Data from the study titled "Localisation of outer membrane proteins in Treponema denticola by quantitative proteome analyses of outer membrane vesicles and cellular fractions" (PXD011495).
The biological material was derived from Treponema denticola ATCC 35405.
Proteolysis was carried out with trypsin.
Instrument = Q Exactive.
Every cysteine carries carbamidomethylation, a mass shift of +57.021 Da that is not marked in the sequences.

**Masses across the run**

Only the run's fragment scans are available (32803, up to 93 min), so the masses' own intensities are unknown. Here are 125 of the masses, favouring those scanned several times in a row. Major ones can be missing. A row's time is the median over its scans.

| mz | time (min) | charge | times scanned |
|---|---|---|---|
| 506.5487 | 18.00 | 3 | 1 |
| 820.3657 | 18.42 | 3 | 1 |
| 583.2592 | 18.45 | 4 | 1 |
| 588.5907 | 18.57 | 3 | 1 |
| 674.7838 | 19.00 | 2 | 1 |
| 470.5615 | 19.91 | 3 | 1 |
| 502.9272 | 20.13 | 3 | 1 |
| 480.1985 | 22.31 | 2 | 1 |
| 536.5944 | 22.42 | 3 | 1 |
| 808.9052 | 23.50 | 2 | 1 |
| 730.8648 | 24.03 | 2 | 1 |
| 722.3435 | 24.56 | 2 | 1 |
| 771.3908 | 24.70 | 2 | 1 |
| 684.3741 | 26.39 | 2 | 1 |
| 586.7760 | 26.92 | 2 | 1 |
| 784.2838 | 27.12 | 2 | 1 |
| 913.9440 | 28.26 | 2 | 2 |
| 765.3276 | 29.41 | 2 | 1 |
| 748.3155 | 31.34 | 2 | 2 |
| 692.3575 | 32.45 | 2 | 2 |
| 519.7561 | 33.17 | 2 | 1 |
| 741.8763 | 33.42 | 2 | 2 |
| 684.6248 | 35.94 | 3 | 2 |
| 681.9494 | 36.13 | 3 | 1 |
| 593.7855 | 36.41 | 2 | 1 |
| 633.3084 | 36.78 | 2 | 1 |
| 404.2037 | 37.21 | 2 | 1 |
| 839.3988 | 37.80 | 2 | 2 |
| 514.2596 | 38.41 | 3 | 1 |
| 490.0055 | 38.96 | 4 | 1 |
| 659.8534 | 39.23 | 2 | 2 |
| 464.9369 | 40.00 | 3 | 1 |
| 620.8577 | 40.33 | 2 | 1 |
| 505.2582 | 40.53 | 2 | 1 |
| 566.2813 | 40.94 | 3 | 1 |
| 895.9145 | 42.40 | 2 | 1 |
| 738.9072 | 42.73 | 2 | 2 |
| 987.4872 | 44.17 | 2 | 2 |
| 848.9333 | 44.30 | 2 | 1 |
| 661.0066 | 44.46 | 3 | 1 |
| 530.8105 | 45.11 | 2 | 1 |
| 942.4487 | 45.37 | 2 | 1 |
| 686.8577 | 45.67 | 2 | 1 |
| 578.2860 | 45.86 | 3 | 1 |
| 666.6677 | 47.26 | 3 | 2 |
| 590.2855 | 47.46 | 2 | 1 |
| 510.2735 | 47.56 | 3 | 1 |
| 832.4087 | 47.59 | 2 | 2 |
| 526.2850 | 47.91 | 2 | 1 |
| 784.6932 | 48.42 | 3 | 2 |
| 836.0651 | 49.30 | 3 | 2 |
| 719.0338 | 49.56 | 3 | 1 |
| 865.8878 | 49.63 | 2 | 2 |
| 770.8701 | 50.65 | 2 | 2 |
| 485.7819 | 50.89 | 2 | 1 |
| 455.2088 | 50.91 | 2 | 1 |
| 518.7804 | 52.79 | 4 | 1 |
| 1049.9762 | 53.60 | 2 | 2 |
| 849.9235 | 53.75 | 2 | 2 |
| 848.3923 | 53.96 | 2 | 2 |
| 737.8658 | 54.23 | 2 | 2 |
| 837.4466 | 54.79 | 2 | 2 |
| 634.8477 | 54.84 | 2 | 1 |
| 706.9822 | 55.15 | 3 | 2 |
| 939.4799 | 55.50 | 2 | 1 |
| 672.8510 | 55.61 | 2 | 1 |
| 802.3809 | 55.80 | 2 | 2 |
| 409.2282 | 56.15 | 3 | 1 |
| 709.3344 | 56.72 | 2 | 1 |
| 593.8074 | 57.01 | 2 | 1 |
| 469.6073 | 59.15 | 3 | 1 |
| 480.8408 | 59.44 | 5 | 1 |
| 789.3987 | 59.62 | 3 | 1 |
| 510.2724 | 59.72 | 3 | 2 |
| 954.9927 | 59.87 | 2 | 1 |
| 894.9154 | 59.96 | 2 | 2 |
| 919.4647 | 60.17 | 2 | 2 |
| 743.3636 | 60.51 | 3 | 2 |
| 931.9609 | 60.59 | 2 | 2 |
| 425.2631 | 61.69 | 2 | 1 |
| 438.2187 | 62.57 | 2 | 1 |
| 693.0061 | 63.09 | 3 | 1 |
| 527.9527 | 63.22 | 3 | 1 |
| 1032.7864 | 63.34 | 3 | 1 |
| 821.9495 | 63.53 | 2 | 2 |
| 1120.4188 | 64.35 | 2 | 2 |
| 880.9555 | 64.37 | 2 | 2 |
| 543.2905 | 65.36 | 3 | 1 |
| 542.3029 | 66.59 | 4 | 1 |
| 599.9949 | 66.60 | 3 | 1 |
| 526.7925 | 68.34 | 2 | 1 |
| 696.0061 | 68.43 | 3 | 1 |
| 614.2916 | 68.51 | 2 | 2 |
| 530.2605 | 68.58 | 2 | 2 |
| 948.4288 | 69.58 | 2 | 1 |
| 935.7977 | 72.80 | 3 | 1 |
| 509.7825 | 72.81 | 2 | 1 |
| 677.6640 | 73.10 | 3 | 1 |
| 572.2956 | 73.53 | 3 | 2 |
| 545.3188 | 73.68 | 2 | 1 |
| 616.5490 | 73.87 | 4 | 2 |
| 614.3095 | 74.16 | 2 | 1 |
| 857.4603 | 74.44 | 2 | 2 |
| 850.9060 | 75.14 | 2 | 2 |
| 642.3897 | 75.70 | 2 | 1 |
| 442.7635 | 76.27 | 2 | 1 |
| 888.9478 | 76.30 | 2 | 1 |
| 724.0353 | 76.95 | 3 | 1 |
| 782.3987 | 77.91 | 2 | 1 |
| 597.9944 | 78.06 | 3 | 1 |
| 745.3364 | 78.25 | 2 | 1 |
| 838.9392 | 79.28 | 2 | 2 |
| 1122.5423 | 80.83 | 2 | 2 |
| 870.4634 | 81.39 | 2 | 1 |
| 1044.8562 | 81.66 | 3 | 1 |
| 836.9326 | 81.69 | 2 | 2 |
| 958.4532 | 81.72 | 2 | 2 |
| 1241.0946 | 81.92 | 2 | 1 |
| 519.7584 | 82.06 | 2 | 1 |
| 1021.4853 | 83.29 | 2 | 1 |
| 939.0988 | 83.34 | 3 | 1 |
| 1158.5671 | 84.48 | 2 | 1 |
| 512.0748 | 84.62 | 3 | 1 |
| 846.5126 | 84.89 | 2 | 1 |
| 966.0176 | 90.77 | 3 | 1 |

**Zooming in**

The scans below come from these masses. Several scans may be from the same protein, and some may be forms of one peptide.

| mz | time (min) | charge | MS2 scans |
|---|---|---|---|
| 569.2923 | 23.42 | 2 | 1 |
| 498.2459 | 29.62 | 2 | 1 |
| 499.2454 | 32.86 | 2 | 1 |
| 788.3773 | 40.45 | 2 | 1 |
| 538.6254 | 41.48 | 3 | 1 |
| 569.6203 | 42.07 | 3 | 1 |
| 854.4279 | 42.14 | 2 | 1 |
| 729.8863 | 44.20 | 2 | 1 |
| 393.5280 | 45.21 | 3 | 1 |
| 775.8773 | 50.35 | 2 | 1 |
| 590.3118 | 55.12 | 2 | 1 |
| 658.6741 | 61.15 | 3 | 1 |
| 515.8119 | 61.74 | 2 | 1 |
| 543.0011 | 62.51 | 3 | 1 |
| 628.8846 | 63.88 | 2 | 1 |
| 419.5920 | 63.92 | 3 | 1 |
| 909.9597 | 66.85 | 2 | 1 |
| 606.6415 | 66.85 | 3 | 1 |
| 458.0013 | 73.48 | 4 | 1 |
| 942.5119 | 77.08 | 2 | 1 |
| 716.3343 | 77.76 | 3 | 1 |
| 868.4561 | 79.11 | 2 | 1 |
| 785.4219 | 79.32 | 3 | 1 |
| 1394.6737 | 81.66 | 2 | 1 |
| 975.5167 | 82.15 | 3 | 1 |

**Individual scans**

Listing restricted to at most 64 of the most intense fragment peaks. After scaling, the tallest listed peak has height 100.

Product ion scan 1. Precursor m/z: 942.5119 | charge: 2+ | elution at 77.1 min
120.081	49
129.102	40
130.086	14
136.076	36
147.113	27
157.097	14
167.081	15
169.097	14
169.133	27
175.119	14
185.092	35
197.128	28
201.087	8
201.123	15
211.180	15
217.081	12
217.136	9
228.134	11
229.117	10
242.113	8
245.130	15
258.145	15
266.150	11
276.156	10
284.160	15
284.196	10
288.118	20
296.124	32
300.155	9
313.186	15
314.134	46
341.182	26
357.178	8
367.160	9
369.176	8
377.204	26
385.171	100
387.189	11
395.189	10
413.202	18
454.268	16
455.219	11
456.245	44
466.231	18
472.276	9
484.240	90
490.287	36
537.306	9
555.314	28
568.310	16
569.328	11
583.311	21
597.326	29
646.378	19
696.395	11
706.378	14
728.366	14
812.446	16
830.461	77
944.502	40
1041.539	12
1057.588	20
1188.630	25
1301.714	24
Proposed peptides:
#1 VPSEAVLMINPSGVLTEK: confident
Identified fragments: 129.102 is y(1)-H2O | 130.086 is y(1)-NH3 | 147.113 is y(1) | 157.097 is internal-GV | 167.081 is internal-PS-H2O | 169.133 is a(2) | 185.092 is internal-PS | 197.128 is b(2) | 201.087 is internal-EA | 217.081 is internal-SE | 217.136 is internal-LM-CO | 228.134 is internal-IN | 242.113 is internal-PSG | 245.130 is internal-LM | 258.145 is y(2)-H2O | 266.150 is b(3)-H2O | 276.156 is y(2) | 284.160 is b(3) | 284.196 is internal-AVL | 288.118 is internal-SEA | 296.124 is internal-PSE-H2O | 300.155 is internal-EAV | 314.134 is internal-PSE | 341.182 is internal-PSGV | 377.204 is y(3) | 385.171 is internal-PSEA | 387.189 is internal-SEAV | 395.189 is b(4)-H2O | 413.202 is b(4) | 454.268 is internal-PSGVL | 456.245 is a(5) | 466.231 is b(5)-H2O | 472.276 is y(4)-H2O | 484.240 is b(5) | 490.287 is y(4) | 555.314 is a(6) | 583.311 is b(6) | 597.326 is internal-PSEAVL | 646.378 is y(6) | 696.395 is b(7) | 812.446 is y(8)-H2O | 830.461 is y(8) | 944.502 is y(9) | 1057.588 is y(10) | 1188.630 is y(11) | 1301.714 is y(12)

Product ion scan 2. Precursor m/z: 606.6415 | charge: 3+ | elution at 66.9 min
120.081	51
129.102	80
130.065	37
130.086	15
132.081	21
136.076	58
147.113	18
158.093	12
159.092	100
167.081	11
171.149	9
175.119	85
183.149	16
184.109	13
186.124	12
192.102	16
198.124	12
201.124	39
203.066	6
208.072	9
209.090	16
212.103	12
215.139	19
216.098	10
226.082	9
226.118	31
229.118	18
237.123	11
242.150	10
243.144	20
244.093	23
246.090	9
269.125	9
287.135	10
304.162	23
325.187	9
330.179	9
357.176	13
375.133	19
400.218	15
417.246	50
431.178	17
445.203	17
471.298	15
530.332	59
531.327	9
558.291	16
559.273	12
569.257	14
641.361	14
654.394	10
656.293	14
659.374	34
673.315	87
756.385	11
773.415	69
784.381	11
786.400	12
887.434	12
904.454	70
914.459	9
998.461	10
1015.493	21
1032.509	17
Proposed peptides:
#1 NKSDLDIQMNEILER: confident
Identified fragments: 158.093 is y(1)-NH3 | 175.119 is y(1) | 201.124 is internal-DL-CO | 203.066 is internal-SD | 216.098 is internal-NE-CO | 226.082 is internal-NE-H2O | 226.118 is b(2)-NH3 | 229.118 is internal-DL | 242.150 is internal-IQ | 243.144 is b(2) | 244.093 is internal-NE | 246.090 is internal-MN | 287.135 is y(2)-NH3 | 304.162 is y(2) | 330.179 is b(3) | 357.176 is internal-DIQ | 375.133 is internal-MNE | 400.218 is y(3)-NH3 | 417.246 is y(3) | 431.178 is internal-SDLD | 445.203 is b(4) | 530.332 is y(4) | 558.291 is b(5) | 641.361 is y(5)-H2O | 656.293 is b(6)-NH3 | 659.374 is y(5) | 673.315 is b(6) | 756.385 is y(6)-NH3 | 773.415 is y(6) | 786.400 is b(7) | 887.434 is y(7)-NH3 | 904.454 is y(7) | 914.459 is b(8) | 1015.493 is y(8)-NH3 | 1032.509 is y(8)

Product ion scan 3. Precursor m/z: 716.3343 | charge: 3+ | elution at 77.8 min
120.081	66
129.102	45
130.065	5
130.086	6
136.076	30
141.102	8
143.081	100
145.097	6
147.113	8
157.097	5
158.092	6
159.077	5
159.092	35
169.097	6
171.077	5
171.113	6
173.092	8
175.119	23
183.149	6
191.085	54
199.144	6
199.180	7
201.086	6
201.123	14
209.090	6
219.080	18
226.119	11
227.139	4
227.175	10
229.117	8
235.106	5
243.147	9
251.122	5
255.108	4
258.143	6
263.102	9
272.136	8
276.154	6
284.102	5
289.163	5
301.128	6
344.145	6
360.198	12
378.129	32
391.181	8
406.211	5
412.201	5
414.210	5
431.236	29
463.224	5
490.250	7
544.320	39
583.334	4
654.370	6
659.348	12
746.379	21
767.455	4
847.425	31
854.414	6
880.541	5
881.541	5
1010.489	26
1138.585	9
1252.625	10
Proposed peptides:
#1 SMFDDLWNKYTSDIAANR: confident
Identified fragments: 120.081 is imm F | 136.076 is imm Y | 143.081 is internal-AA | 158.092 is y(1)-NH3 | 159.092 is imm W | 175.119 is y(1) | 191.085 is a(2) | 201.123 is internal-DL-CO | 219.080 is b(2) | 229.117 is internal-DL | 235.106 is internal-FD-CO | 243.147 is internal-NK | 263.102 is internal-FD | 272.136 is y(2)-NH3 | 289.163 is y(2) | 301.128 is internal-WN | 344.145 is internal-DDL | 360.198 is y(3) | 378.129 is internal-FDD | 406.211 is internal-NKY | 414.210 is y(4)-NH3 | 431.236 is y(4) | 544.320 is y(5) | 659.348 is y(6) | 746.379 is y(7) | 847.425 is y(8) | 1010.489 is y(9) | 1138.585 is y(10) | 1252.625 is y(11)

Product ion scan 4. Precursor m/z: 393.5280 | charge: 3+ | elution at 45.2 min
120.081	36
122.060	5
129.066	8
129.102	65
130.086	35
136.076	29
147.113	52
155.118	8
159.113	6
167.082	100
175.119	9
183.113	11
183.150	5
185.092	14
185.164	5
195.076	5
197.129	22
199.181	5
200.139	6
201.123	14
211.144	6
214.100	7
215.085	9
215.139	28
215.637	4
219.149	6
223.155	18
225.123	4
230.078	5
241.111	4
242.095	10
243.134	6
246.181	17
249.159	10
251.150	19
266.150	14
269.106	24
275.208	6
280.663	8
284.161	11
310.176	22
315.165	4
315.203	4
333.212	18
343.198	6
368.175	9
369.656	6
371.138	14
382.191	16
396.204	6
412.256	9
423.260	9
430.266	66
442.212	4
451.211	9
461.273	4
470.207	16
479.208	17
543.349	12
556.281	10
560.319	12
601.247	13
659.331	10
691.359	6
Proposed peptides:
#1 QMEVMHIYK: confident
Identified fragments: 129.102 is y(1)-H2O | 130.086 is y(1)-NH3 | 136.076 is imm Y | 147.113 is y(1) | 242.095 is b(2)-H2O | 280.663 is y(4)²⁺ | 310.176 is y(2) | 368.175 is internal-VMH | 369.656 is b(6)-H2O²⁺ | 371.138 is b(3)-H2O | 382.191 is internal-MHI | 423.260 is y(3) | 470.207 is b(4)-H2O | 560.319 is y(4) | 601.247 is b(5)-H2O | 691.359 is y(5)

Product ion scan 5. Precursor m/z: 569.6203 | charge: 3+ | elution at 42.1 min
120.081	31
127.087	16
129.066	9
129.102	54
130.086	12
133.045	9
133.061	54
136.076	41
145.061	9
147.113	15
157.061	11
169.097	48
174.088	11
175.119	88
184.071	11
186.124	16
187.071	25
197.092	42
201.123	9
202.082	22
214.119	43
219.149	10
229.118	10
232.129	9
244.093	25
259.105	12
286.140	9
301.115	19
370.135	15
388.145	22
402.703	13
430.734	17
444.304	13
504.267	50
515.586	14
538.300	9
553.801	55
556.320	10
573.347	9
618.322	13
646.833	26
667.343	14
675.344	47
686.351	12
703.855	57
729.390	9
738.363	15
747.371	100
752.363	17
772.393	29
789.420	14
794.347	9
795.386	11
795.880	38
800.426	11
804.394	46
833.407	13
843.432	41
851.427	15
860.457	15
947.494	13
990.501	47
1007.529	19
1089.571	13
Proposed peptides:
#1 VNSGGGEVFASEEIRR: confident
Identified fragments: 120.081 is imm F | 145.061 is internal-SG | 174.088 is internal-NS-CO | 175.119 is y(1) | 184.071 is internal-NS-H2O | 186.124 is a(2) | 187.071 is internal-GE | 197.092 is b(2)-NH3 | 201.123 is internal-EV-CO | 202.082 is internal-NS | 214.119 is b(2) | 229.118 is internal-EV | 244.093 is internal-GGE | 259.105 is internal-NSG | 286.140 is internal-GEV | 301.115 is internal-GGGE | 430.734 is y(7)²⁺ | 444.304 is y(3) | 504.267 is y(8)²⁺ | 553.801 is y(9)²⁺ | 556.320 is y(4)-NH3 | 573.347 is y(4) | 618.322 is y(10)²⁺ | 646.833 is y(11)²⁺ | 675.344 is y(12)²⁺ | 703.855 is y(13)²⁺ | 738.363 is y(14)-H2O²⁺ | 747.371 is y(14)²⁺ | 772.393 is y(6)-NH3 | 789.420 is y(6) | 795.386 is y(15)-H2O²⁺ | 795.880 is y(15)-NH3²⁺ | 804.394 is y(15)²⁺ | 843.432 is y(7)-NH3 | 860.457 is y(7) | 990.501 is y(8)-NH3 | 1007.529 is y(8) | 1089.571 is y(9)-NH3

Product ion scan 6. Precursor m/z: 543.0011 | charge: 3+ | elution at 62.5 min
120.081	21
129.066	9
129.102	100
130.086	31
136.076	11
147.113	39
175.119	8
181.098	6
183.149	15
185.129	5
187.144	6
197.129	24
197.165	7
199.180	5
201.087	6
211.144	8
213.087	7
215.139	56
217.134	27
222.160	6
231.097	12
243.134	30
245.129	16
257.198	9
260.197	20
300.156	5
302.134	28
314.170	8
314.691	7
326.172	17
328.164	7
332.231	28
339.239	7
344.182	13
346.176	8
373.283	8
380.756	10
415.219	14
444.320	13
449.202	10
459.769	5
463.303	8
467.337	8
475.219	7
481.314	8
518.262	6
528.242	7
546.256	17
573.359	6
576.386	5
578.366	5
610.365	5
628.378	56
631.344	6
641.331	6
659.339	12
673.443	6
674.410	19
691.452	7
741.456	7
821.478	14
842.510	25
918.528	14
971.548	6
Proposed peptides:
#1 EIKKPLPFTEALIK: confident
Identified fragments: 120.081 is imm F | 129.102 is y(1)-H2O | 130.086 is y(1)-NH3 | 147.113 is y(1) | 187.144 is y(3)²⁺ | 215.139 is a(2) | 243.134 is b(2) | 260.197 is y(2) | 302.134 is internal-TEA | 314.170 is internal-EAL | 328.164 is internal-PFT-H2O | 339.239 is internal-KPL | 346.176 is internal-PFT | 373.283 is y(3) | 415.219 is internal-TEAL | 444.320 is y(4) | 449.202 is internal-FTEA | 459.769 is y(8)²⁺ | 467.337 is internal-IKKP | 475.219 is internal-PFTE | 481.314 is b(4)-H2O | 546.256 is internal-PFTEA | 573.359 is y(5) | 578.366 is b(5)-H2O | 659.339 is internal-PFTEAL | 674.410 is y(6) | 691.452 is b(6)-H2O | 821.478 is y(7) | 918.528 is y(8)

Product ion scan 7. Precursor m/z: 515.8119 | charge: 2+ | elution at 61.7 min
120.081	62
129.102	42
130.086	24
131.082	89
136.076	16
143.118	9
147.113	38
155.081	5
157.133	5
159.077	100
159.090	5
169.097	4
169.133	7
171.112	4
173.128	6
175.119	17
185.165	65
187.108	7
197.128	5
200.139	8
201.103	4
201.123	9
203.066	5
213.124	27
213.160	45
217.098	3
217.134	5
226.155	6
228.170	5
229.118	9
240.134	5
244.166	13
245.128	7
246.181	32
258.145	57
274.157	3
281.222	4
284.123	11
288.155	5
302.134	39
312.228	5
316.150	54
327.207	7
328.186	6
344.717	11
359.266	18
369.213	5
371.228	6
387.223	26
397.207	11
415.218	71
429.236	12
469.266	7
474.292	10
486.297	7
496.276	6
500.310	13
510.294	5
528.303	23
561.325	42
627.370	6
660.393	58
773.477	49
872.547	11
Proposed peptides:
#1 SAVLVSDLVK: confident
Identified fragments: 129.102 is y(1)-H2O | 130.086 is y(1)-NH3 | 131.082 is a(2) | 143.118 is internal-AV-CO | 147.113 is y(1) | 159.077 is b(2) | 169.097 is internal-VS-H2O | 171.112 is internal-AV | 185.165 is internal-VL-CO | 187.108 is internal-VS | 201.123 is internal-DL-CO | 203.066 is internal-SD | 213.160 is internal-VL | 228.170 is y(2)-H2O | 229.118 is internal-DL | 240.134 is b(3)-H2O | 246.181 is y(2) | 258.145 is b(3) | 284.123 is internal-VSD-H2O | 302.134 is internal-VSD | 312.228 is internal-VLV | 316.150 is internal-SDL | 328.186 is internal-DLV | 359.266 is y(3) | 371.228 is b(4) | 415.218 is internal-LVSD | 474.292 is y(4) | 561.325 is y(5) | 660.393 is y(6) | 773.477 is y(7) | 872.547 is y(8)

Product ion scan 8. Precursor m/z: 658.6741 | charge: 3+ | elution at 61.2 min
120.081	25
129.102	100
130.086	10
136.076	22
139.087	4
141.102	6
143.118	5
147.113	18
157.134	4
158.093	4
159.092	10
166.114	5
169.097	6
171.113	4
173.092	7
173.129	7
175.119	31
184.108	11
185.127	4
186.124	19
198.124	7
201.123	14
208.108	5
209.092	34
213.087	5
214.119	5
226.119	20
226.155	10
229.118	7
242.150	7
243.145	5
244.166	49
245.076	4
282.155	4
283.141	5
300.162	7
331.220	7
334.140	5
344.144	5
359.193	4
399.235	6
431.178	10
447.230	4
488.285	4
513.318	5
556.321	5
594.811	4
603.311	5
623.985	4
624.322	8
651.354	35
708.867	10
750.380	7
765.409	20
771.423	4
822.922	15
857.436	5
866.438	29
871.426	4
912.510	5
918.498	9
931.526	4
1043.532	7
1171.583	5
Proposed peptides:
#1 NKSDLDIQMNEILERR: confident
Identified fragments: 158.093 is y(1)-NH3 | 166.114 is y(2)²⁺ | 175.119 is y(1) | 226.119 is b(2)-NH3 | 243.145 is b(2) | 331.220 is y(2) | 344.144 is internal-DLD | 399.235 is y(6)-H2O²⁺ | 431.178 is internal-SDLD | 556.321 is y(4)-NH3 | 594.811 is y(9)²⁺ | 651.354 is y(10)²⁺ | 708.867 is y(11)²⁺ | 765.409 is y(12)²⁺ | 822.922 is y(13)²⁺ | 857.436 is y(14)-H2O²⁺ | 866.438 is y(14)²⁺ | 1043.532 is y(8)-NH3 | 1171.583 is y(9)-NH3

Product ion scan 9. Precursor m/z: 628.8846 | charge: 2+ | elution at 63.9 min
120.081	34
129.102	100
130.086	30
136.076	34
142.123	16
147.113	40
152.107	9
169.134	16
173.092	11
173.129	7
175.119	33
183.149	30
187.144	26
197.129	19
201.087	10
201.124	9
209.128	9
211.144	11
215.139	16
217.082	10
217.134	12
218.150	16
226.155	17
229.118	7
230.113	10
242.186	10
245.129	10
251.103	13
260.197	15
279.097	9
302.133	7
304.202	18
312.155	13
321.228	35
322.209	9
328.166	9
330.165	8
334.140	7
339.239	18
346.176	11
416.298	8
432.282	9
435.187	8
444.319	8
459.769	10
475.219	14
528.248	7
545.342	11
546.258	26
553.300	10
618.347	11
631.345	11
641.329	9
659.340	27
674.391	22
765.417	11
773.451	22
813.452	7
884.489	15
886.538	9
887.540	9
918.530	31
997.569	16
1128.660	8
Against scan 6, this peptide measures about 370.23 Da lighter. Recurring here: that scan's y(1), y(2), y(4), y(8) and y(8)²⁺.
Proposed peptides:
#1 KPLPFTEALIK: confident
Identified fragments: 120.081 is imm F | 129.102 is y(1)-H2O | 130.086 is y(1)-NH3 | 147.113 is y(1) | 209.128 is b(2)-NH3 | 226.155 is b(2) | 242.186 is y(2)-H2O | 260.197 is y(2) | 302.133 is internal-TEA | 321.228 is b(3)-H2O | 322.209 is b(3)-NH3 | 328.166 is internal-PFT-H2O | 339.239 is b(3) | 346.176 is internal-PFT | 444.319 is y(4) | 459.769 is y(8)²⁺ | 475.219 is internal-PFTE | 546.258 is internal-PFTEA | 659.340 is internal-PFTEAL | 813.452 is b(7) | 884.489 is b(8) | 918.530 is y(8) | 997.569 is b(9) | 1128.660 is y(10)
Likely interfering peptide: EALKEPVTQIVEEIKR (3+), giving 175.119 is y(1) | 201.087 is b(2) | 416.298 is y(3) | 545.342 is y(4) | 773.451 is y(6) | 886.538 is y(7)

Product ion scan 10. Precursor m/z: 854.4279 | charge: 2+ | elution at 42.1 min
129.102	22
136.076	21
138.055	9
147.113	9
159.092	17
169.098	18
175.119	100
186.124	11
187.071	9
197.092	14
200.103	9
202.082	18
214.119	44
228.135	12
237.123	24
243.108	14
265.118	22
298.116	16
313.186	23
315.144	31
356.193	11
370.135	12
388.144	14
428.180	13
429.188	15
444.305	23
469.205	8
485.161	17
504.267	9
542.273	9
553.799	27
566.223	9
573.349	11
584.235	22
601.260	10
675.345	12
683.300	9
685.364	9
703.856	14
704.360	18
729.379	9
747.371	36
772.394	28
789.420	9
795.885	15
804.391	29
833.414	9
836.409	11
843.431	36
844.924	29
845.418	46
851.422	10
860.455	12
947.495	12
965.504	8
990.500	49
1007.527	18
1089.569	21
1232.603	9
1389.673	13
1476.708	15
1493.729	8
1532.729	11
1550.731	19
Proposed peptides:
#1 VNSGGGEVFASEEIRR isolated at M+1: confident
Identified fragments: 175.119 is y(1) | 186.124 is a(2) | 187.071 is internal-GE | 197.092 is b(2)-NH3 | 202.082 is internal-NS | 214.119 is b(2) | 444.305 is y(3) | 504.267 is y(8)²⁺ | 553.799 is y(9)²⁺ | 573.349 is y(4) | 584.235 is b(7)-NH3 | 601.260 is b(7) | 675.345 is y(12)²⁺ | 683.300 is b(8)-NH3 | 685.364 is y(5)-NH3 | 703.856 is y(13)²⁺ | 704.360 is y(13)²⁺+i | 747.371 is y(14)²⁺ | 772.394 is y(6)-NH3 | 789.420 is y(6) | 795.885 is y(15)-NH3²⁺ | 804.391 is y(15)²⁺ | 843.431 is y(7)-NH3 | 844.924 is precursor-H2O²⁺ | 845.418 is precursor-NH3²⁺ | 860.455 is y(7) | 990.500 is y(8)-NH3 | 1007.527 is y(8) | 1089.569 is y(9)-NH3 | 1389.673 is y(13)-NH3 | 1476.708 is y(14)-NH3 | 1493.729 is y(14) | 1532.729 is b(15)

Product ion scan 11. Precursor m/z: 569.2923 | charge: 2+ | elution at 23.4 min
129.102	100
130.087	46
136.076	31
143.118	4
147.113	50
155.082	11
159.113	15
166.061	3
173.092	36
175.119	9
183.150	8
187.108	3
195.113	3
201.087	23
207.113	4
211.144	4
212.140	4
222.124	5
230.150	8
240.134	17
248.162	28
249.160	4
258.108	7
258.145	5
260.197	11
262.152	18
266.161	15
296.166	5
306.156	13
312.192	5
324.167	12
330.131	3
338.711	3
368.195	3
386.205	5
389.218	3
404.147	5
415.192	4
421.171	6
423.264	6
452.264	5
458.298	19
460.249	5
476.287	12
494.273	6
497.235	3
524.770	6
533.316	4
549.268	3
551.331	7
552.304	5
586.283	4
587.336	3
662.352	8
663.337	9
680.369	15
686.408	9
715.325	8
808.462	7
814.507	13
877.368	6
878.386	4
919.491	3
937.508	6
Proposed peptides:
#1 AEEKQEYLK: confident
Identified fragments: 129.102 is y(1)-H2O | 130.087 is y(1)-NH3 | 136.076 is imm Y | 147.113 is y(1) | 173.092 is a(2) | 201.087 is b(2) | 260.197 is y(2) | 330.131 is b(3) | 368.195 is internal-EKQ-H2O | 386.205 is internal-EKQ | 421.171 is internal-QEY | 423.264 is y(3) | 460.249 is y(7)-H2O²⁺ | 524.770 is y(8)-H2O²⁺ | 549.268 is internal-KQEY | 552.304 is y(4) | 586.283 is b(5) | 662.352 is y(5)-H2O | 663.337 is y(5)-NH3 | 680.369 is y(5) | 715.325 is b(6) | 808.462 is y(6) | 878.386 is b(7) | 919.491 is y(7)-H2O | 937.508 is y(7)
Likely interfering peptide: SVHKVEPITK (2+), giving 187.108 is b(2) | 248.162 is y(2) | 324.167 is b(3) | 452.264 is b(4) | 458.298 is y(4) | 551.331 is b(5) | 686.408 is y(6) | 814.507 is y(7)

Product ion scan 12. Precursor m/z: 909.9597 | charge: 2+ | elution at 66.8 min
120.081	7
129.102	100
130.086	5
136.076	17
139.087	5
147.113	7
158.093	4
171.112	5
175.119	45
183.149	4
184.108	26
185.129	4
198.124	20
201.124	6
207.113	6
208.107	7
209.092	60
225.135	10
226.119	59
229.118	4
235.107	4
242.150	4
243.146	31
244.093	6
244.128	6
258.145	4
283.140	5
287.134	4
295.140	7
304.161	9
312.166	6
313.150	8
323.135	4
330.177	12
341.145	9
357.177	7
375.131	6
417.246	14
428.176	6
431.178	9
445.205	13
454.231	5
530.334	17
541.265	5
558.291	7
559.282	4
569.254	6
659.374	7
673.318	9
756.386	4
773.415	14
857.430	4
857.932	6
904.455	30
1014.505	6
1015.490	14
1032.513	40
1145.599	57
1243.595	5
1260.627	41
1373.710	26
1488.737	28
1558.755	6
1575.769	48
Proposed peptides:
#1 NKSDLDIQMNEILER isolated at M+1: confident
Identified fragments: 158.093 is y(1)-NH3 | 175.119 is y(1) | 201.124 is internal-DL-CO | 225.135 is b(2)-H2O | 226.119 is b(2)-NH3 | 229.118 is internal-DL | 242.150 is internal-IQ | 243.146 is b(2) | 244.093 is internal-NE | 287.134 is y(2)-NH3 | 304.161 is y(2) | 312.166 is b(3)-H2O | 313.150 is b(3)-NH3 | 330.177 is b(3) | 357.177 is internal-DIQ | 375.131 is internal-MNE | 417.246 is y(3) | 428.176 is b(4)-NH3 | 431.178 is internal-SDLD | 445.205 is b(4) | 530.334 is y(4) | 541.265 is b(5)-NH3 | 558.291 is b(5) | 659.374 is y(5) | 673.318 is b(6) | 756.386 is y(6)-NH3 | 773.415 is y(6) | 904.455 is y(7) | 1014.505 is y(8)-H2O | 1015.490 is y(8)-NH3 | 1032.513 is y(8) | 1145.599 is y(9) | 1243.595 is y(10)-NH3 | 1260.627 is y(10) | 1373.710 is y(11) | 1488.737 is y(12) | 1558.755 is y(13)-NH3 | 1575.769 is y(13)

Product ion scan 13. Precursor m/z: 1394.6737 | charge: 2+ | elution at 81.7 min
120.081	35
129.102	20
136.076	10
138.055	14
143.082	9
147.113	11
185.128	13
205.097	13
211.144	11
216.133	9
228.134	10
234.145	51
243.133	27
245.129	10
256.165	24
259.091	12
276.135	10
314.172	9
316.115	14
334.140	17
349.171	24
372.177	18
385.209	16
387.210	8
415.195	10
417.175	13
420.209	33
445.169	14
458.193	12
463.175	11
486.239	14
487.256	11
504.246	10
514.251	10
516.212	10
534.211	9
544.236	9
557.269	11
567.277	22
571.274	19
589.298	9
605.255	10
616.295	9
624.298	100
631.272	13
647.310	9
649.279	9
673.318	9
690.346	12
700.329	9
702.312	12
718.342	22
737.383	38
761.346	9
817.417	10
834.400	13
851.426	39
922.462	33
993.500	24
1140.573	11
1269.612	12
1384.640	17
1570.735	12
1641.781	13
Proposed peptides:
#1 AALEEGFVTDIASVDEFAANIGFADSK isolated at M+1: confident
Identified fragments: 120.081 is imm F | 129.102 is y(1)-H2O | 143.082 is b(2) | 147.113 is y(1) | 185.128 is internal-AL | 205.097 is internal-GF | 216.133 is y(2)-H2O | 228.134 is internal-NI | 234.145 is y(2) | 243.133 is internal-LE | 256.165 is b(3) | 259.091 is internal-EE | 276.135 is internal-GFA | 314.172 is internal-ALE | 316.115 is internal-EEG | 334.140 is internal-EGF | 349.171 is y(3) | 372.177 is internal-LEE | 385.209 is b(4) | 420.209 is y(4) | 514.251 is b(5) | 567.277 is y(5) | 571.274 is b(6) | 624.298 is y(6) | 690.346 is a(7) | 700.329 is b(7)-H2O | 718.342 is b(7) | 737.383 is y(7) | 817.417 is b(8) | 834.400 is y(8)-NH3 | 851.426 is y(8) | 922.462 is y(9) | 993.500 is y(10) | 1140.573 is y(11) | 1269.612 is y(12) | 1384.640 is y(13) | 1570.735 is y(15) | 1641.781 is y(16)

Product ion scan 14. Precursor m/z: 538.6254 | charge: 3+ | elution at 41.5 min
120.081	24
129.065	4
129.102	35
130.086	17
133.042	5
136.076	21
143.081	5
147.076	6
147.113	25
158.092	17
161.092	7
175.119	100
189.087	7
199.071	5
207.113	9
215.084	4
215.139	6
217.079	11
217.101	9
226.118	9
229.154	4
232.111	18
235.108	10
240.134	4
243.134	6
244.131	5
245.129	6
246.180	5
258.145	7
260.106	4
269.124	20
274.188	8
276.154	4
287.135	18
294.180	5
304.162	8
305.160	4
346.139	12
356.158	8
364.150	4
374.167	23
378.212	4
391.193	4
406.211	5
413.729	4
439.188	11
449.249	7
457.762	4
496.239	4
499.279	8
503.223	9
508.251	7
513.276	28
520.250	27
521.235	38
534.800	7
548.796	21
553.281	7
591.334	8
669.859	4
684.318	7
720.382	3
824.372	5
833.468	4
Proposed peptides:
#1 RRLEAEAAQALEEK: confident
Identified fragments: 129.102 is y(1)-H2O | 130.086 is y(1)-NH3 | 147.113 is y(1) | 258.145 is y(2)-H2O | 276.154 is y(2) | 378.212 is b(6)²⁺ | 413.729 is b(7)²⁺ | 449.249 is b(8)²⁺ | 513.276 is b(9)²⁺ | 548.796 is b(10)²⁺ | 669.859 is b(12)²⁺ | 720.382 is y(13)-H2O²⁺

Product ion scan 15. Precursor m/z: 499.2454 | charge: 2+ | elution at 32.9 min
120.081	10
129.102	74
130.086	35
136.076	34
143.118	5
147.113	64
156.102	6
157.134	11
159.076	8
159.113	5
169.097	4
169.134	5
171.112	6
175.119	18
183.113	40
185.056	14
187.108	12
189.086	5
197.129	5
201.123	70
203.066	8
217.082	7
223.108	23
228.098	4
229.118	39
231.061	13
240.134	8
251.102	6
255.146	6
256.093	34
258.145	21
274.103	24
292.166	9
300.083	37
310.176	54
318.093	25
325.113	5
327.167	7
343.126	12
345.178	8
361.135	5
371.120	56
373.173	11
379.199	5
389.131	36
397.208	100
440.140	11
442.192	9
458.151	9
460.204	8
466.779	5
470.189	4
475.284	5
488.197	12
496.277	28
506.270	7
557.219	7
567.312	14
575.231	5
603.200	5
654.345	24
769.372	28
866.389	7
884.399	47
Proposed peptides:
#1 IDDSAVSYK: confident
Identified fragments: 129.102 is y(1)-H2O | 130.086 is y(1)-NH3 | 136.076 is imm Y | 143.118 is internal-AV-CO | 147.113 is y(1) | 159.076 is internal-SA | 159.113 is internal-VS-CO | 169.097 is internal-VS-H2O | 171.112 is internal-AV | 185.056 is internal-DS-H2O | 187.108 is internal-VS | 201.123 is a(2) | 203.066 is internal-DS | 223.108 is internal-SY-CO | 229.118 is b(2) | 231.061 is internal-DD | 240.134 is internal-SAV-H2O | 251.102 is internal-SY | 256.093 is internal-DSA-H2O | 258.145 is internal-SAV | 274.103 is internal-DSA | 292.166 is y(2)-H2O | 300.083 is internal-DDS-H2O | 310.176 is y(2) | 318.093 is internal-DDS | 345.178 is internal-SAVS | 373.173 is internal-DSAV | 379.199 is y(3)-H2O | 389.131 is internal-DDSA | 397.208 is y(3) | 496.277 is y(4) | 567.312 is y(5) | 654.345 is y(6) | 769.372 is y(7) | 866.389 is y(8)-H2O | 884.399 is y(8)

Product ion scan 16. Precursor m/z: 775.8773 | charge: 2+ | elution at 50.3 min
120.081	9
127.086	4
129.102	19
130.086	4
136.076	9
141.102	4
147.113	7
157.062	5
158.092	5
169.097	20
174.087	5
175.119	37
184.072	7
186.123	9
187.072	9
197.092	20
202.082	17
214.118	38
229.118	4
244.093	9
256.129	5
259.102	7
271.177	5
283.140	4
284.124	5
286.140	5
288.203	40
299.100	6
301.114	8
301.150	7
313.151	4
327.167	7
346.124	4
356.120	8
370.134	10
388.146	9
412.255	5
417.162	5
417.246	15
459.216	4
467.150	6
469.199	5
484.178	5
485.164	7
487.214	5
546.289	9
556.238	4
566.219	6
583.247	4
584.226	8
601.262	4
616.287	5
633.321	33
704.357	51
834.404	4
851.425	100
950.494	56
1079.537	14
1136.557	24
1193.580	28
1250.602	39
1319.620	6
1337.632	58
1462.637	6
Relative to scan 5, this peptide measures about 156.10 Da lighter. Shared peaks include scan 5's b(2) and y(1). Shifted by that mass: scan 5's y(3) to 288.203 (y(2) here), y(4) to 417.246 (y(3) here), y(6) to 633.321 (y(5) here), y(7) to 704.357 (y(6) here), y(8) to 851.425 (y(7) here).
Proposed peptides:
#1 VNSGGGEVFASEEIR: confident
Identified fragments: 120.081 is imm F | 158.092 is y(1)-NH3 | 174.087 is internal-NS-CO | 175.119 is y(1) | 184.072 is internal-NS-H2O | 186.123 is a(2) | 187.072 is internal-GE | 197.092 is b(2)-NH3 | 202.082 is internal-NS | 214.118 is b(2) | 229.118 is internal-EV | 244.093 is internal-GGE | 259.102 is internal-NSG | 271.177 is y(2)-NH3 | 283.140 is b(3)-H2O | 284.124 is b(3)-NH3 | 286.140 is internal-GEV | 288.203 is y(2) | 301.114 is internal-GGGE | 301.150 is b(3) | 346.124 is internal-SEE | 417.162 is internal-ASEE | 417.246 is y(3) | 546.289 is y(4) | 583.247 is b(7)-H2O | 584.226 is b(7)-NH3 | 601.262 is b(7) | 633.321 is y(5) | 704.357 is y(6) | 834.404 is y(7)-NH3 | 851.425 is y(7) | 950.494 is y(8) | 1079.537 is y(9) | 1136.557 is y(10) | 1193.580 is y(11) | 1250.602 is y(12) | 1319.620 is y(13)-H2O | 1337.632 is y(13)

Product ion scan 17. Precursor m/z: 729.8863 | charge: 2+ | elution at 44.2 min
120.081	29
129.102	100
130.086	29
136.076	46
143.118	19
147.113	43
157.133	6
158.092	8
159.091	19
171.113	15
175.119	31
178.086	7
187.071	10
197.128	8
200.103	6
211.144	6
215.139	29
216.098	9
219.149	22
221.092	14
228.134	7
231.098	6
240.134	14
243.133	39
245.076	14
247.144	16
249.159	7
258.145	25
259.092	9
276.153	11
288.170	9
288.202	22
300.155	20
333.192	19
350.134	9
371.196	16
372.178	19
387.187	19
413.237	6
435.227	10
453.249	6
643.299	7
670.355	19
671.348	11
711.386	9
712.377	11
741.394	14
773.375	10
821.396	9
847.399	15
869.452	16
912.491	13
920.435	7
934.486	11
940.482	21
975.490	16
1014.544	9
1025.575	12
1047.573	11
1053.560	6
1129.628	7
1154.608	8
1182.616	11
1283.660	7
Proposed peptides:
#1 RLEAEAAQALEEK isolated at M+1: confident
Identified fragments: 129.102 is y(1)-H2O | 130.086 is y(1)-NH3 | 147.113 is y(1) | 258.145 is y(2)-H2O | 276.153 is y(2) | 371.196 is b(7)²⁺ | 372.178 is internal-LEE | 387.187 is y(3)-H2O | 435.227 is b(8)²⁺ | 453.249 is b(4)-NH3 | 670.355 is b(6) | 741.394 is b(7) | 869.452 is b(8) | 912.491 is a(9) | 940.482 is b(9) | 1025.575 is a(10) | 1053.560 is b(10) | 1182.616 is b(11) | 1283.660 is y(12)-H2O

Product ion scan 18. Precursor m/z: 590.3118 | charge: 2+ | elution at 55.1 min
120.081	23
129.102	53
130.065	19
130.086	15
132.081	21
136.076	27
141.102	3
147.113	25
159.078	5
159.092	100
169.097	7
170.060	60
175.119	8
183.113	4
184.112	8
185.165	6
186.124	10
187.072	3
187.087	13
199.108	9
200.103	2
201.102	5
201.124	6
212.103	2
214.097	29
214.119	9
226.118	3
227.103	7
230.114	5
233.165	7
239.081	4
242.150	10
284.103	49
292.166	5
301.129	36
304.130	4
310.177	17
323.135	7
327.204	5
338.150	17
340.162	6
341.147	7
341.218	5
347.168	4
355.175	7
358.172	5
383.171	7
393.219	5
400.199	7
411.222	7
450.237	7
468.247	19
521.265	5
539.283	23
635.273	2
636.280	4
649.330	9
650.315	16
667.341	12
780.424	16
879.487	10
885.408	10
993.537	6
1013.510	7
Proposed peptides:
#1 WNVIQAGTYK: confident
Identified fragments: 129.102 is y(1)-H2O | 130.086 is y(1)-NH3 | 136.076 is imm Y | 147.113 is y(1) | 159.078 is internal-GT | 159.092 is imm W | 186.124 is internal-NV-CO | 200.103 is internal-QA | 212.103 is internal-AGT-H2O | 214.119 is internal-NV | 230.114 is internal-AGT | 242.150 is internal-IQ | 284.103 is b(2)-NH3 | 292.166 is y(2)-H2O | 301.129 is b(2) | 310.177 is y(2) | 327.204 is internal-NVI | 341.218 is internal-VIQ | 358.172 is internal-QAGT | 383.171 is b(3)-NH3 | 400.199 is b(3) | 411.222 is y(3) | 450.237 is y(4)-H2O | 468.247 is y(4) | 539.283 is y(5) | 649.330 is y(6)-H2O | 650.315 is y(6)-NH3 | 667.341 is y(6) | 780.424 is y(7) | 879.487 is y(8) | 993.537 is y(9)

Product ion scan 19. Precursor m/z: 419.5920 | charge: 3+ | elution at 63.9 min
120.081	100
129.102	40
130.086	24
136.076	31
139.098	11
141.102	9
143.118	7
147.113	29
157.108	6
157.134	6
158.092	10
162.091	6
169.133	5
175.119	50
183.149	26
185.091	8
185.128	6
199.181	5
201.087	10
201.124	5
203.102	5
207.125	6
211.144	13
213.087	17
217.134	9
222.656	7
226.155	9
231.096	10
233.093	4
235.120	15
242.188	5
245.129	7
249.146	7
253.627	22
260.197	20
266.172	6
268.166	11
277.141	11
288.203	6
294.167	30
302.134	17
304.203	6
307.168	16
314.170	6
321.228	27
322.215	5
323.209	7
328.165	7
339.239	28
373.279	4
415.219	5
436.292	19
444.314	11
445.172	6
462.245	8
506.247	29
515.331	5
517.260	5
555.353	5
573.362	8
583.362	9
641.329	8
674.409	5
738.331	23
Same neutral mass as scan 9, in a different charge state and at about the same time. The peaks in common include scan 9's b(2), b(3), y(1), y(2) and y(4).
Proposed peptides:
#1 KPLPFTEALIK: confident
Identified fragments: 120.081 is imm F | 129.102 is y(1)-H2O | 130.086 is y(1)-NH3 | 147.113 is y(1) | 226.155 is b(2) | 242.188 is y(2)-H2O | 260.197 is y(2) | 302.134 is internal-TEA | 314.170 is internal-EAL | 321.228 is b(3)-H2O | 322.215 is b(3)-NH3 | 339.239 is b(3) | 373.279 is y(3) | 415.219 is internal-TEAL | 436.292 is b(4) | 444.314 is y(4) | 555.353 is y(5)-H2O | 573.362 is y(5) | 583.362 is b(5) | 674.409 is y(6)

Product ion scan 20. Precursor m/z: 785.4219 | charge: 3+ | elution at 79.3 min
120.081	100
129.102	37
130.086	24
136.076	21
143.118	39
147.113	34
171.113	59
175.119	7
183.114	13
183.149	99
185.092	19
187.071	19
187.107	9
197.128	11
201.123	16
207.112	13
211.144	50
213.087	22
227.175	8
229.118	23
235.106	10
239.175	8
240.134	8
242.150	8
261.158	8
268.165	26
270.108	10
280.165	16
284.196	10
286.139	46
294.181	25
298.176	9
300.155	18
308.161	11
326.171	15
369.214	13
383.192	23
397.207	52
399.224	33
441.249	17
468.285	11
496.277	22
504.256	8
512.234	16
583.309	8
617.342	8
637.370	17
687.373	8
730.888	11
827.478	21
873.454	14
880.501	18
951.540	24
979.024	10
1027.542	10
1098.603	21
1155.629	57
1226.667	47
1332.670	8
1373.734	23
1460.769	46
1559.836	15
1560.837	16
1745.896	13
Proposed peptides:
#1 IGIDPLGEVSFAGFASRPVFFK: confident
Identified fragments: 120.081 is imm F | 129.102 is y(1)-H2O | 130.086 is y(1)-NH3 | 143.118 is a(2) | 147.113 is y(1) | 171.113 is b(2) | 183.149 is internal-PL-CO | 185.092 is internal-DP-CO | 187.071 is internal-GE | 187.107 is internal-VS | 197.128 is internal-PV | 201.123 is internal-ID-CO | 207.112 is internal-SF-CO | 211.144 is internal-PL | 213.087 is internal-DP | 229.118 is internal-ID | 235.106 is internal-SF | 268.165 is internal-PLG | 284.196 is b(3) | 286.139 is internal-GID | 294.181 is y(2) | 300.155 is internal-LGE | 326.171 is internal-IDP | 383.192 is internal-GIDP | 397.207 is internal-PLGE | 399.224 is b(4) | 441.249 is y(3) | 496.277 is b(5) | 583.309 is internal-PLGEVS | 637.370 is y(5) | 687.373 is y(12)²⁺ | 730.888 is y(13)²⁺ | 873.454 is y(16)²⁺ | 880.501 is y(7) | 951.540 is y(8) | 1098.603 is y(9) | 1155.629 is y(10) | 1226.667 is y(11) | 1373.734 is y(12) | 1460.769 is y(13) | 1559.836 is y(14) | 1560.837 is y(14)+i | 1745.896 is y(16)

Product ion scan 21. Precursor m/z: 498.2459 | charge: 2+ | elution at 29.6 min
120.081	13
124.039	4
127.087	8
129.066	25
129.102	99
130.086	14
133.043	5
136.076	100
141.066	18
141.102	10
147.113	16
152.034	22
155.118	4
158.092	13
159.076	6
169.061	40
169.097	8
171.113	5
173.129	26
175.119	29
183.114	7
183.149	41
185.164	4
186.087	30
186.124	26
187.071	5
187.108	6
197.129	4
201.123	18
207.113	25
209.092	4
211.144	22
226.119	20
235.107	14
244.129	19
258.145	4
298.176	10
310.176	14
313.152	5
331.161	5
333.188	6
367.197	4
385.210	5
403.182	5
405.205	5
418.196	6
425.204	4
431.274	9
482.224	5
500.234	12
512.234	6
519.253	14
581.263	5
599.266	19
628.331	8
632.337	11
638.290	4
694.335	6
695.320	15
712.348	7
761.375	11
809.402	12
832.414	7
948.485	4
Proposed peptides:
#1 YAELGESAR: confident
Identified fragments: 136.076 is imm Y | 158.092 is y(1)-NH3 | 175.119 is y(1) | 207.113 is a(2) | 235.107 is b(2) | 333.188 is y(3) | 519.253 is y(5) | 632.337 is y(6) | 761.375 is y(7) | 832.414 is y(8)

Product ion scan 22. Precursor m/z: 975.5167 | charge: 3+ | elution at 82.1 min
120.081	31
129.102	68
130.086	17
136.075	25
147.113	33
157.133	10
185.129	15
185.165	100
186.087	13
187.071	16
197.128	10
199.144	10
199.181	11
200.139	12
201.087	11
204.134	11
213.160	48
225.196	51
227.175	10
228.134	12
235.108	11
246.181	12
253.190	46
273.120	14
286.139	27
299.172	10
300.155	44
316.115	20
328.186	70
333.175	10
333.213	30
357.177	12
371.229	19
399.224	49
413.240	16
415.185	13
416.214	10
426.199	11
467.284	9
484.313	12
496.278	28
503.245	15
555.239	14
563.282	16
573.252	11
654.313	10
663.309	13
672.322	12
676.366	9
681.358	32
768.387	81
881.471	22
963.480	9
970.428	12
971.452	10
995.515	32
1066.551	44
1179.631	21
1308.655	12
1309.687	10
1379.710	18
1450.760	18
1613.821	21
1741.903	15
Proposed peptides:
#1 LVDALGSLDEAVKYAAELANISGQYSVK: confident
Identified fragments: 129.102 is y(1)-H2O | 130.086 is y(1)-NH3 | 136.075 is imm Y | 147.113 is y(1) | 157.133 is internal-AL-CO | 185.129 is internal-AL | 185.165 is a(2) | 186.087 is internal-AN | 187.071 is internal-DA | 200.139 is internal-NI-CO | 201.087 is internal-EA | 213.160 is b(2) | 228.134 is internal-NI | 235.108 is internal-YA | 246.181 is y(2) | 273.120 is internal-SGQ | 286.139 is internal-VDA | 299.172 is internal-LAN | 300.155 is internal-DAL | 316.115 is internal-DEA | 328.186 is b(3) | 333.213 is y(3) | 357.177 is internal-DALG | 371.229 is a(4) | 399.224 is b(4) | 415.185 is internal-DEAV | 496.278 is y(4) | 681.358 is y(6) | 768.387 is y(7) | 881.471 is y(8) | 995.515 is y(9) | 1066.551 is y(10) | 1179.631 is y(11) | 1379.710 is y(13) | 1450.760 is y(14) | 1613.821 is y(15) | 1741.903 is y(16)

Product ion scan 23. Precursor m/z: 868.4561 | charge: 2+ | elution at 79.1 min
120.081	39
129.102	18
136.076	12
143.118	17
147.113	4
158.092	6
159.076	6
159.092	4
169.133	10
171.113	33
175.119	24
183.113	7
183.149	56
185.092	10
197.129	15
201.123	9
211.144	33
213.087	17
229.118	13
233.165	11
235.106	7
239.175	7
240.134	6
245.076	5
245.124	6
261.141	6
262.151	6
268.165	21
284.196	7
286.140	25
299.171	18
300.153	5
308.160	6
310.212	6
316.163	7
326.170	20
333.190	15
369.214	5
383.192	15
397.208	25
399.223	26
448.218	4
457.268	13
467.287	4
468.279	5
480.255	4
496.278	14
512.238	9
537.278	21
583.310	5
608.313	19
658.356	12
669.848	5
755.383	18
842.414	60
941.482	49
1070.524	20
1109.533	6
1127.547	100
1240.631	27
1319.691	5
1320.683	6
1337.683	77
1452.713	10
Compared with scan 20, the neutral mass is about 618.35 Da lighter. Recurring here: that scan's b(2), b(3), b(4) and b(5). Moved by the same mass: scan 20's y(7) to 262.151 (y(2) here), y(8) to 333.190 (y(3) here), y(9) to 480.255 (y(4) here), y(10) to 537.278 (y(5) here), y(11) to 608.313 (y(6) here).
Proposed peptides:
#1 IGIDPLGEVSFAGFASR: confident
Identified fragments: 120.081 is imm F | 143.118 is a(2) | 158.092 is y(1)-NH3 | 159.076 is internal-AS | 171.113 is b(2) | 175.119 is y(1) | 183.149 is internal-PL-CO | 185.092 is internal-DP-CO | 201.123 is internal-ID-CO | 211.144 is internal-PL | 213.087 is internal-DP | 229.118 is internal-ID | 235.106 is internal-SF | 245.124 is y(2)-NH3 | 262.151 is y(2) | 268.165 is internal-PLG | 284.196 is b(3) | 286.140 is internal-GID | 300.153 is internal-LGE | 316.163 is y(3)-NH3 | 326.170 is internal-IDP | 333.190 is y(3) | 383.192 is internal-GIDP | 397.208 is internal-PLGE | 399.223 is b(4) | 468.279 is a(5) | 480.255 is y(4) | 496.278 is b(5) | 537.278 is y(5) | 583.310 is internal-PLGEVS | 608.313 is y(6) | 755.383 is y(7) | 842.414 is y(8) | 941.482 is y(9) | 1070.524 is y(10) | 1109.533 is y(11)-H2O | 1127.547 is y(11) | 1240.631 is y(12) | 1337.683 is y(13) | 1452.713 is y(14)

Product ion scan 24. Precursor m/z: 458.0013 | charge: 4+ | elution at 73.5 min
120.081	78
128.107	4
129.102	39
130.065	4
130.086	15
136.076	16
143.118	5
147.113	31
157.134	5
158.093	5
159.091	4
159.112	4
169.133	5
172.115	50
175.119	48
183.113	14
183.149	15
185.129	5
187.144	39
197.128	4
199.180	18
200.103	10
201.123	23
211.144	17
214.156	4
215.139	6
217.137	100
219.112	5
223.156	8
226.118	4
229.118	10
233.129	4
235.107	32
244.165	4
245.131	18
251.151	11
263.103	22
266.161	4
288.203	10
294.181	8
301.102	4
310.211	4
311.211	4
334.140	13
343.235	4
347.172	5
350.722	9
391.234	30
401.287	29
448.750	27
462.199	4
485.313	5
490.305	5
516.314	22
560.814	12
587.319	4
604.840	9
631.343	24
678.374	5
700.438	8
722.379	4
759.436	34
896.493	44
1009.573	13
Proposed peptides:
#1 MILDFAQIHKDDILR isolated at M+1: confident
Identified fragments: 120.081 is imm F | 158.093 is y(1)-NH3 | 175.119 is y(1) | 200.103 is internal-AQ | 201.123 is internal-LD-CO | 217.137 is a(2) | 219.112 is internal-FA | 223.156 is internal-IH-CO | 229.118 is internal-LD | 235.107 is internal-DF-CO | 245.131 is b(2) | 251.151 is internal-IH | 263.103 is internal-DF | 266.161 is internal-HK | 288.203 is y(2) | 334.140 is internal-DFA | 347.172 is internal-FAQ | 401.287 is y(3) | 448.750 is y(7)²⁺ | 462.199 is internal-DFAQ | 516.314 is y(4) | 560.814 is y(9)-NH3²⁺ | 604.840 is y(10)²⁺ | 631.343 is y(5) | 678.374 is y(11)²⁺ | 759.436 is y(6) | 896.493 is y(7) | 1009.573 is y(8)

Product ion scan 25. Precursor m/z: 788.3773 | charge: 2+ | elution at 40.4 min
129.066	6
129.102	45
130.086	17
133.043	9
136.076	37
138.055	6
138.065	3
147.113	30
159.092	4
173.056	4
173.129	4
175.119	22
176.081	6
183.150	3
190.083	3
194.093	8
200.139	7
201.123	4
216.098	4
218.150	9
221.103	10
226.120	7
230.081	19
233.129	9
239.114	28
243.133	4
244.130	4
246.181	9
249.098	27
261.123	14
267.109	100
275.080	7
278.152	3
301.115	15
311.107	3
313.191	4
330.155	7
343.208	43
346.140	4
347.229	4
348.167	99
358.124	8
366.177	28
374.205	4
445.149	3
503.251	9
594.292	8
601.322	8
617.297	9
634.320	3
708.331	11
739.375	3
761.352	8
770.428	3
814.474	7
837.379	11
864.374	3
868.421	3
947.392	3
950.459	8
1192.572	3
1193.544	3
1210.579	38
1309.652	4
Proposed peptides:
#1 HEVPYIENCSTVK: confident
Identified fragments: 129.102 is y(1)-H2O | 130.086 is y(1)-NH3 | 133.043 is imm C(cam) | 136.076 is imm Y | 147.113 is y(1) | 173.129 is internal-TV-CO | 201.123 is internal-TV | 233.129 is internal-PY-CO | 239.114 is a(2) | 243.133 is internal-IE | 246.181 is y(2) | 249.098 is b(2)-H2O | 261.123 is internal-PY | 267.109 is b(2) | 275.080 is internal-NC | 347.229 is y(3) | 348.167 is b(3)-H2O | 366.177 is b(3) | 374.205 is internal-PYI | 503.251 is internal-PYIE | 594.292 is y(5) | 617.297 is internal-PYIEN | 708.331 is y(6) | 739.375 is b(6) | 837.379 is y(7) | 868.421 is b(7) | 950.459 is y(8) | 1192.572 is y(10)-H2O | 1193.544 is y(10)-NH3 | 1210.579 is y(10) | 1309.652 is y(11)

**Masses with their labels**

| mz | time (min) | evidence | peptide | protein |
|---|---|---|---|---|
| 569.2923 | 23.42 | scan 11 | AEEKQEYLK | Tail specific protease domain-containing protein (Q73PT1) |
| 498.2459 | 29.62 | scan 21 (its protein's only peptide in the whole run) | YAELGESAR | Phosphoenolpyruvate synthase (Q73QU4) (rests on one peptide) |
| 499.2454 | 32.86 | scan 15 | IDDSAVSYK | sppA |
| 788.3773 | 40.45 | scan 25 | HEVPYIENCSTVK | Tail specific protease domain-containing protein (Q73PT1) |
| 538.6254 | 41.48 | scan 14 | RRLEAEAAQALEEK | rpoC |
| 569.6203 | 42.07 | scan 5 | VNSGGGEVFASEEIRR | sppA |
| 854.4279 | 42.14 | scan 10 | VNSGGGEVFASEEIRR isolated at M+1 | sppA |
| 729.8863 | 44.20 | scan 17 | RLEAEAAQALEEK isolated at M+1 | rpoC |
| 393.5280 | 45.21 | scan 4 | QMEVMHIYK | sppA |
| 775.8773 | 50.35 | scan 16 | VNSGGGEVFASEEIR | sppA |
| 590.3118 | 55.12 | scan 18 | WNVIQAGTYK | sppA |
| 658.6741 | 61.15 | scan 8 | NKSDLDIQMNEILERR | rpoC |
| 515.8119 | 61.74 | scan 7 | SAVLVSDLVK | sppA |
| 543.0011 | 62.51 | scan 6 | EIKKPLPFTEALIK | sppA |
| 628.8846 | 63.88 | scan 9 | KPLPFTEALIK | sppA |
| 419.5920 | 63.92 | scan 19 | KPLPFTEALIK | sppA |
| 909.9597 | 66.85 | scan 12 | NKSDLDIQMNEILER isolated at M+1 | rpoC |
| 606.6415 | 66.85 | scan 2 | NKSDLDIQMNEILER | rpoC |
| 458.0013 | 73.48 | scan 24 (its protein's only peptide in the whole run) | MILDFAQIHKDDILR isolated at M+1 | Phosphoenolpyruvate synthase (Q73QU4) (rests on one peptide) |
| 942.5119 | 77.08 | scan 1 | VPSEAVLMINPSGVLTEK | sppA |
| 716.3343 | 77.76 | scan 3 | SMFDDLWNKYTSDIAANR | sppA |
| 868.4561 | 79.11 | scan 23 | IGIDPLGEVSFAGFASR | sppA |
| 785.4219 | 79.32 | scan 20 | IGIDPLGEVSFAGFASRPVFFK | sppA |
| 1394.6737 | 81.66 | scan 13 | AALEEGFVTDIASVDEFAANIGFADSK isolated at M+1 | sppA |
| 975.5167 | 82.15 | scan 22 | LVDALGSLDEAVKYAAELANISGQYSVK | sppA |

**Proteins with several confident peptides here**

- Scans 1, 3, 4, 5, 6, 7, 9, 10, 13, 15, 16, 18, 19, 20, 22 and 23: 14 peptides of Signal peptide peptidase SppA (sppA, Q73QY7). These scans cover residues 57-74, 90-99, 166-187, 197-206, 227-244, 272-298, 342-350, 371-386, 478-486 and 522-563 of its 609 residues.
- Scans 2, 8, 12, 14 and 17: 4 peptides of DNA-directed RNA polymerase subunit beta' (rpoC, Q73JJ8). These scans cover residues 1384-1412 of its 1424 residues.
- Scans 11 and 25: 2 peptides of Tail specific protease domain-containing protein (TDE_0715, Q73PT1). These scans cover residues 223-231 and 306-318 of its 447 residues.
- Scans 21 and 24: 2 peptides of Phosphoenolpyruvate synthase (TDE_0349, Q73QU4). These scans cover residues 1-15 and 99-107 of its 825 residues.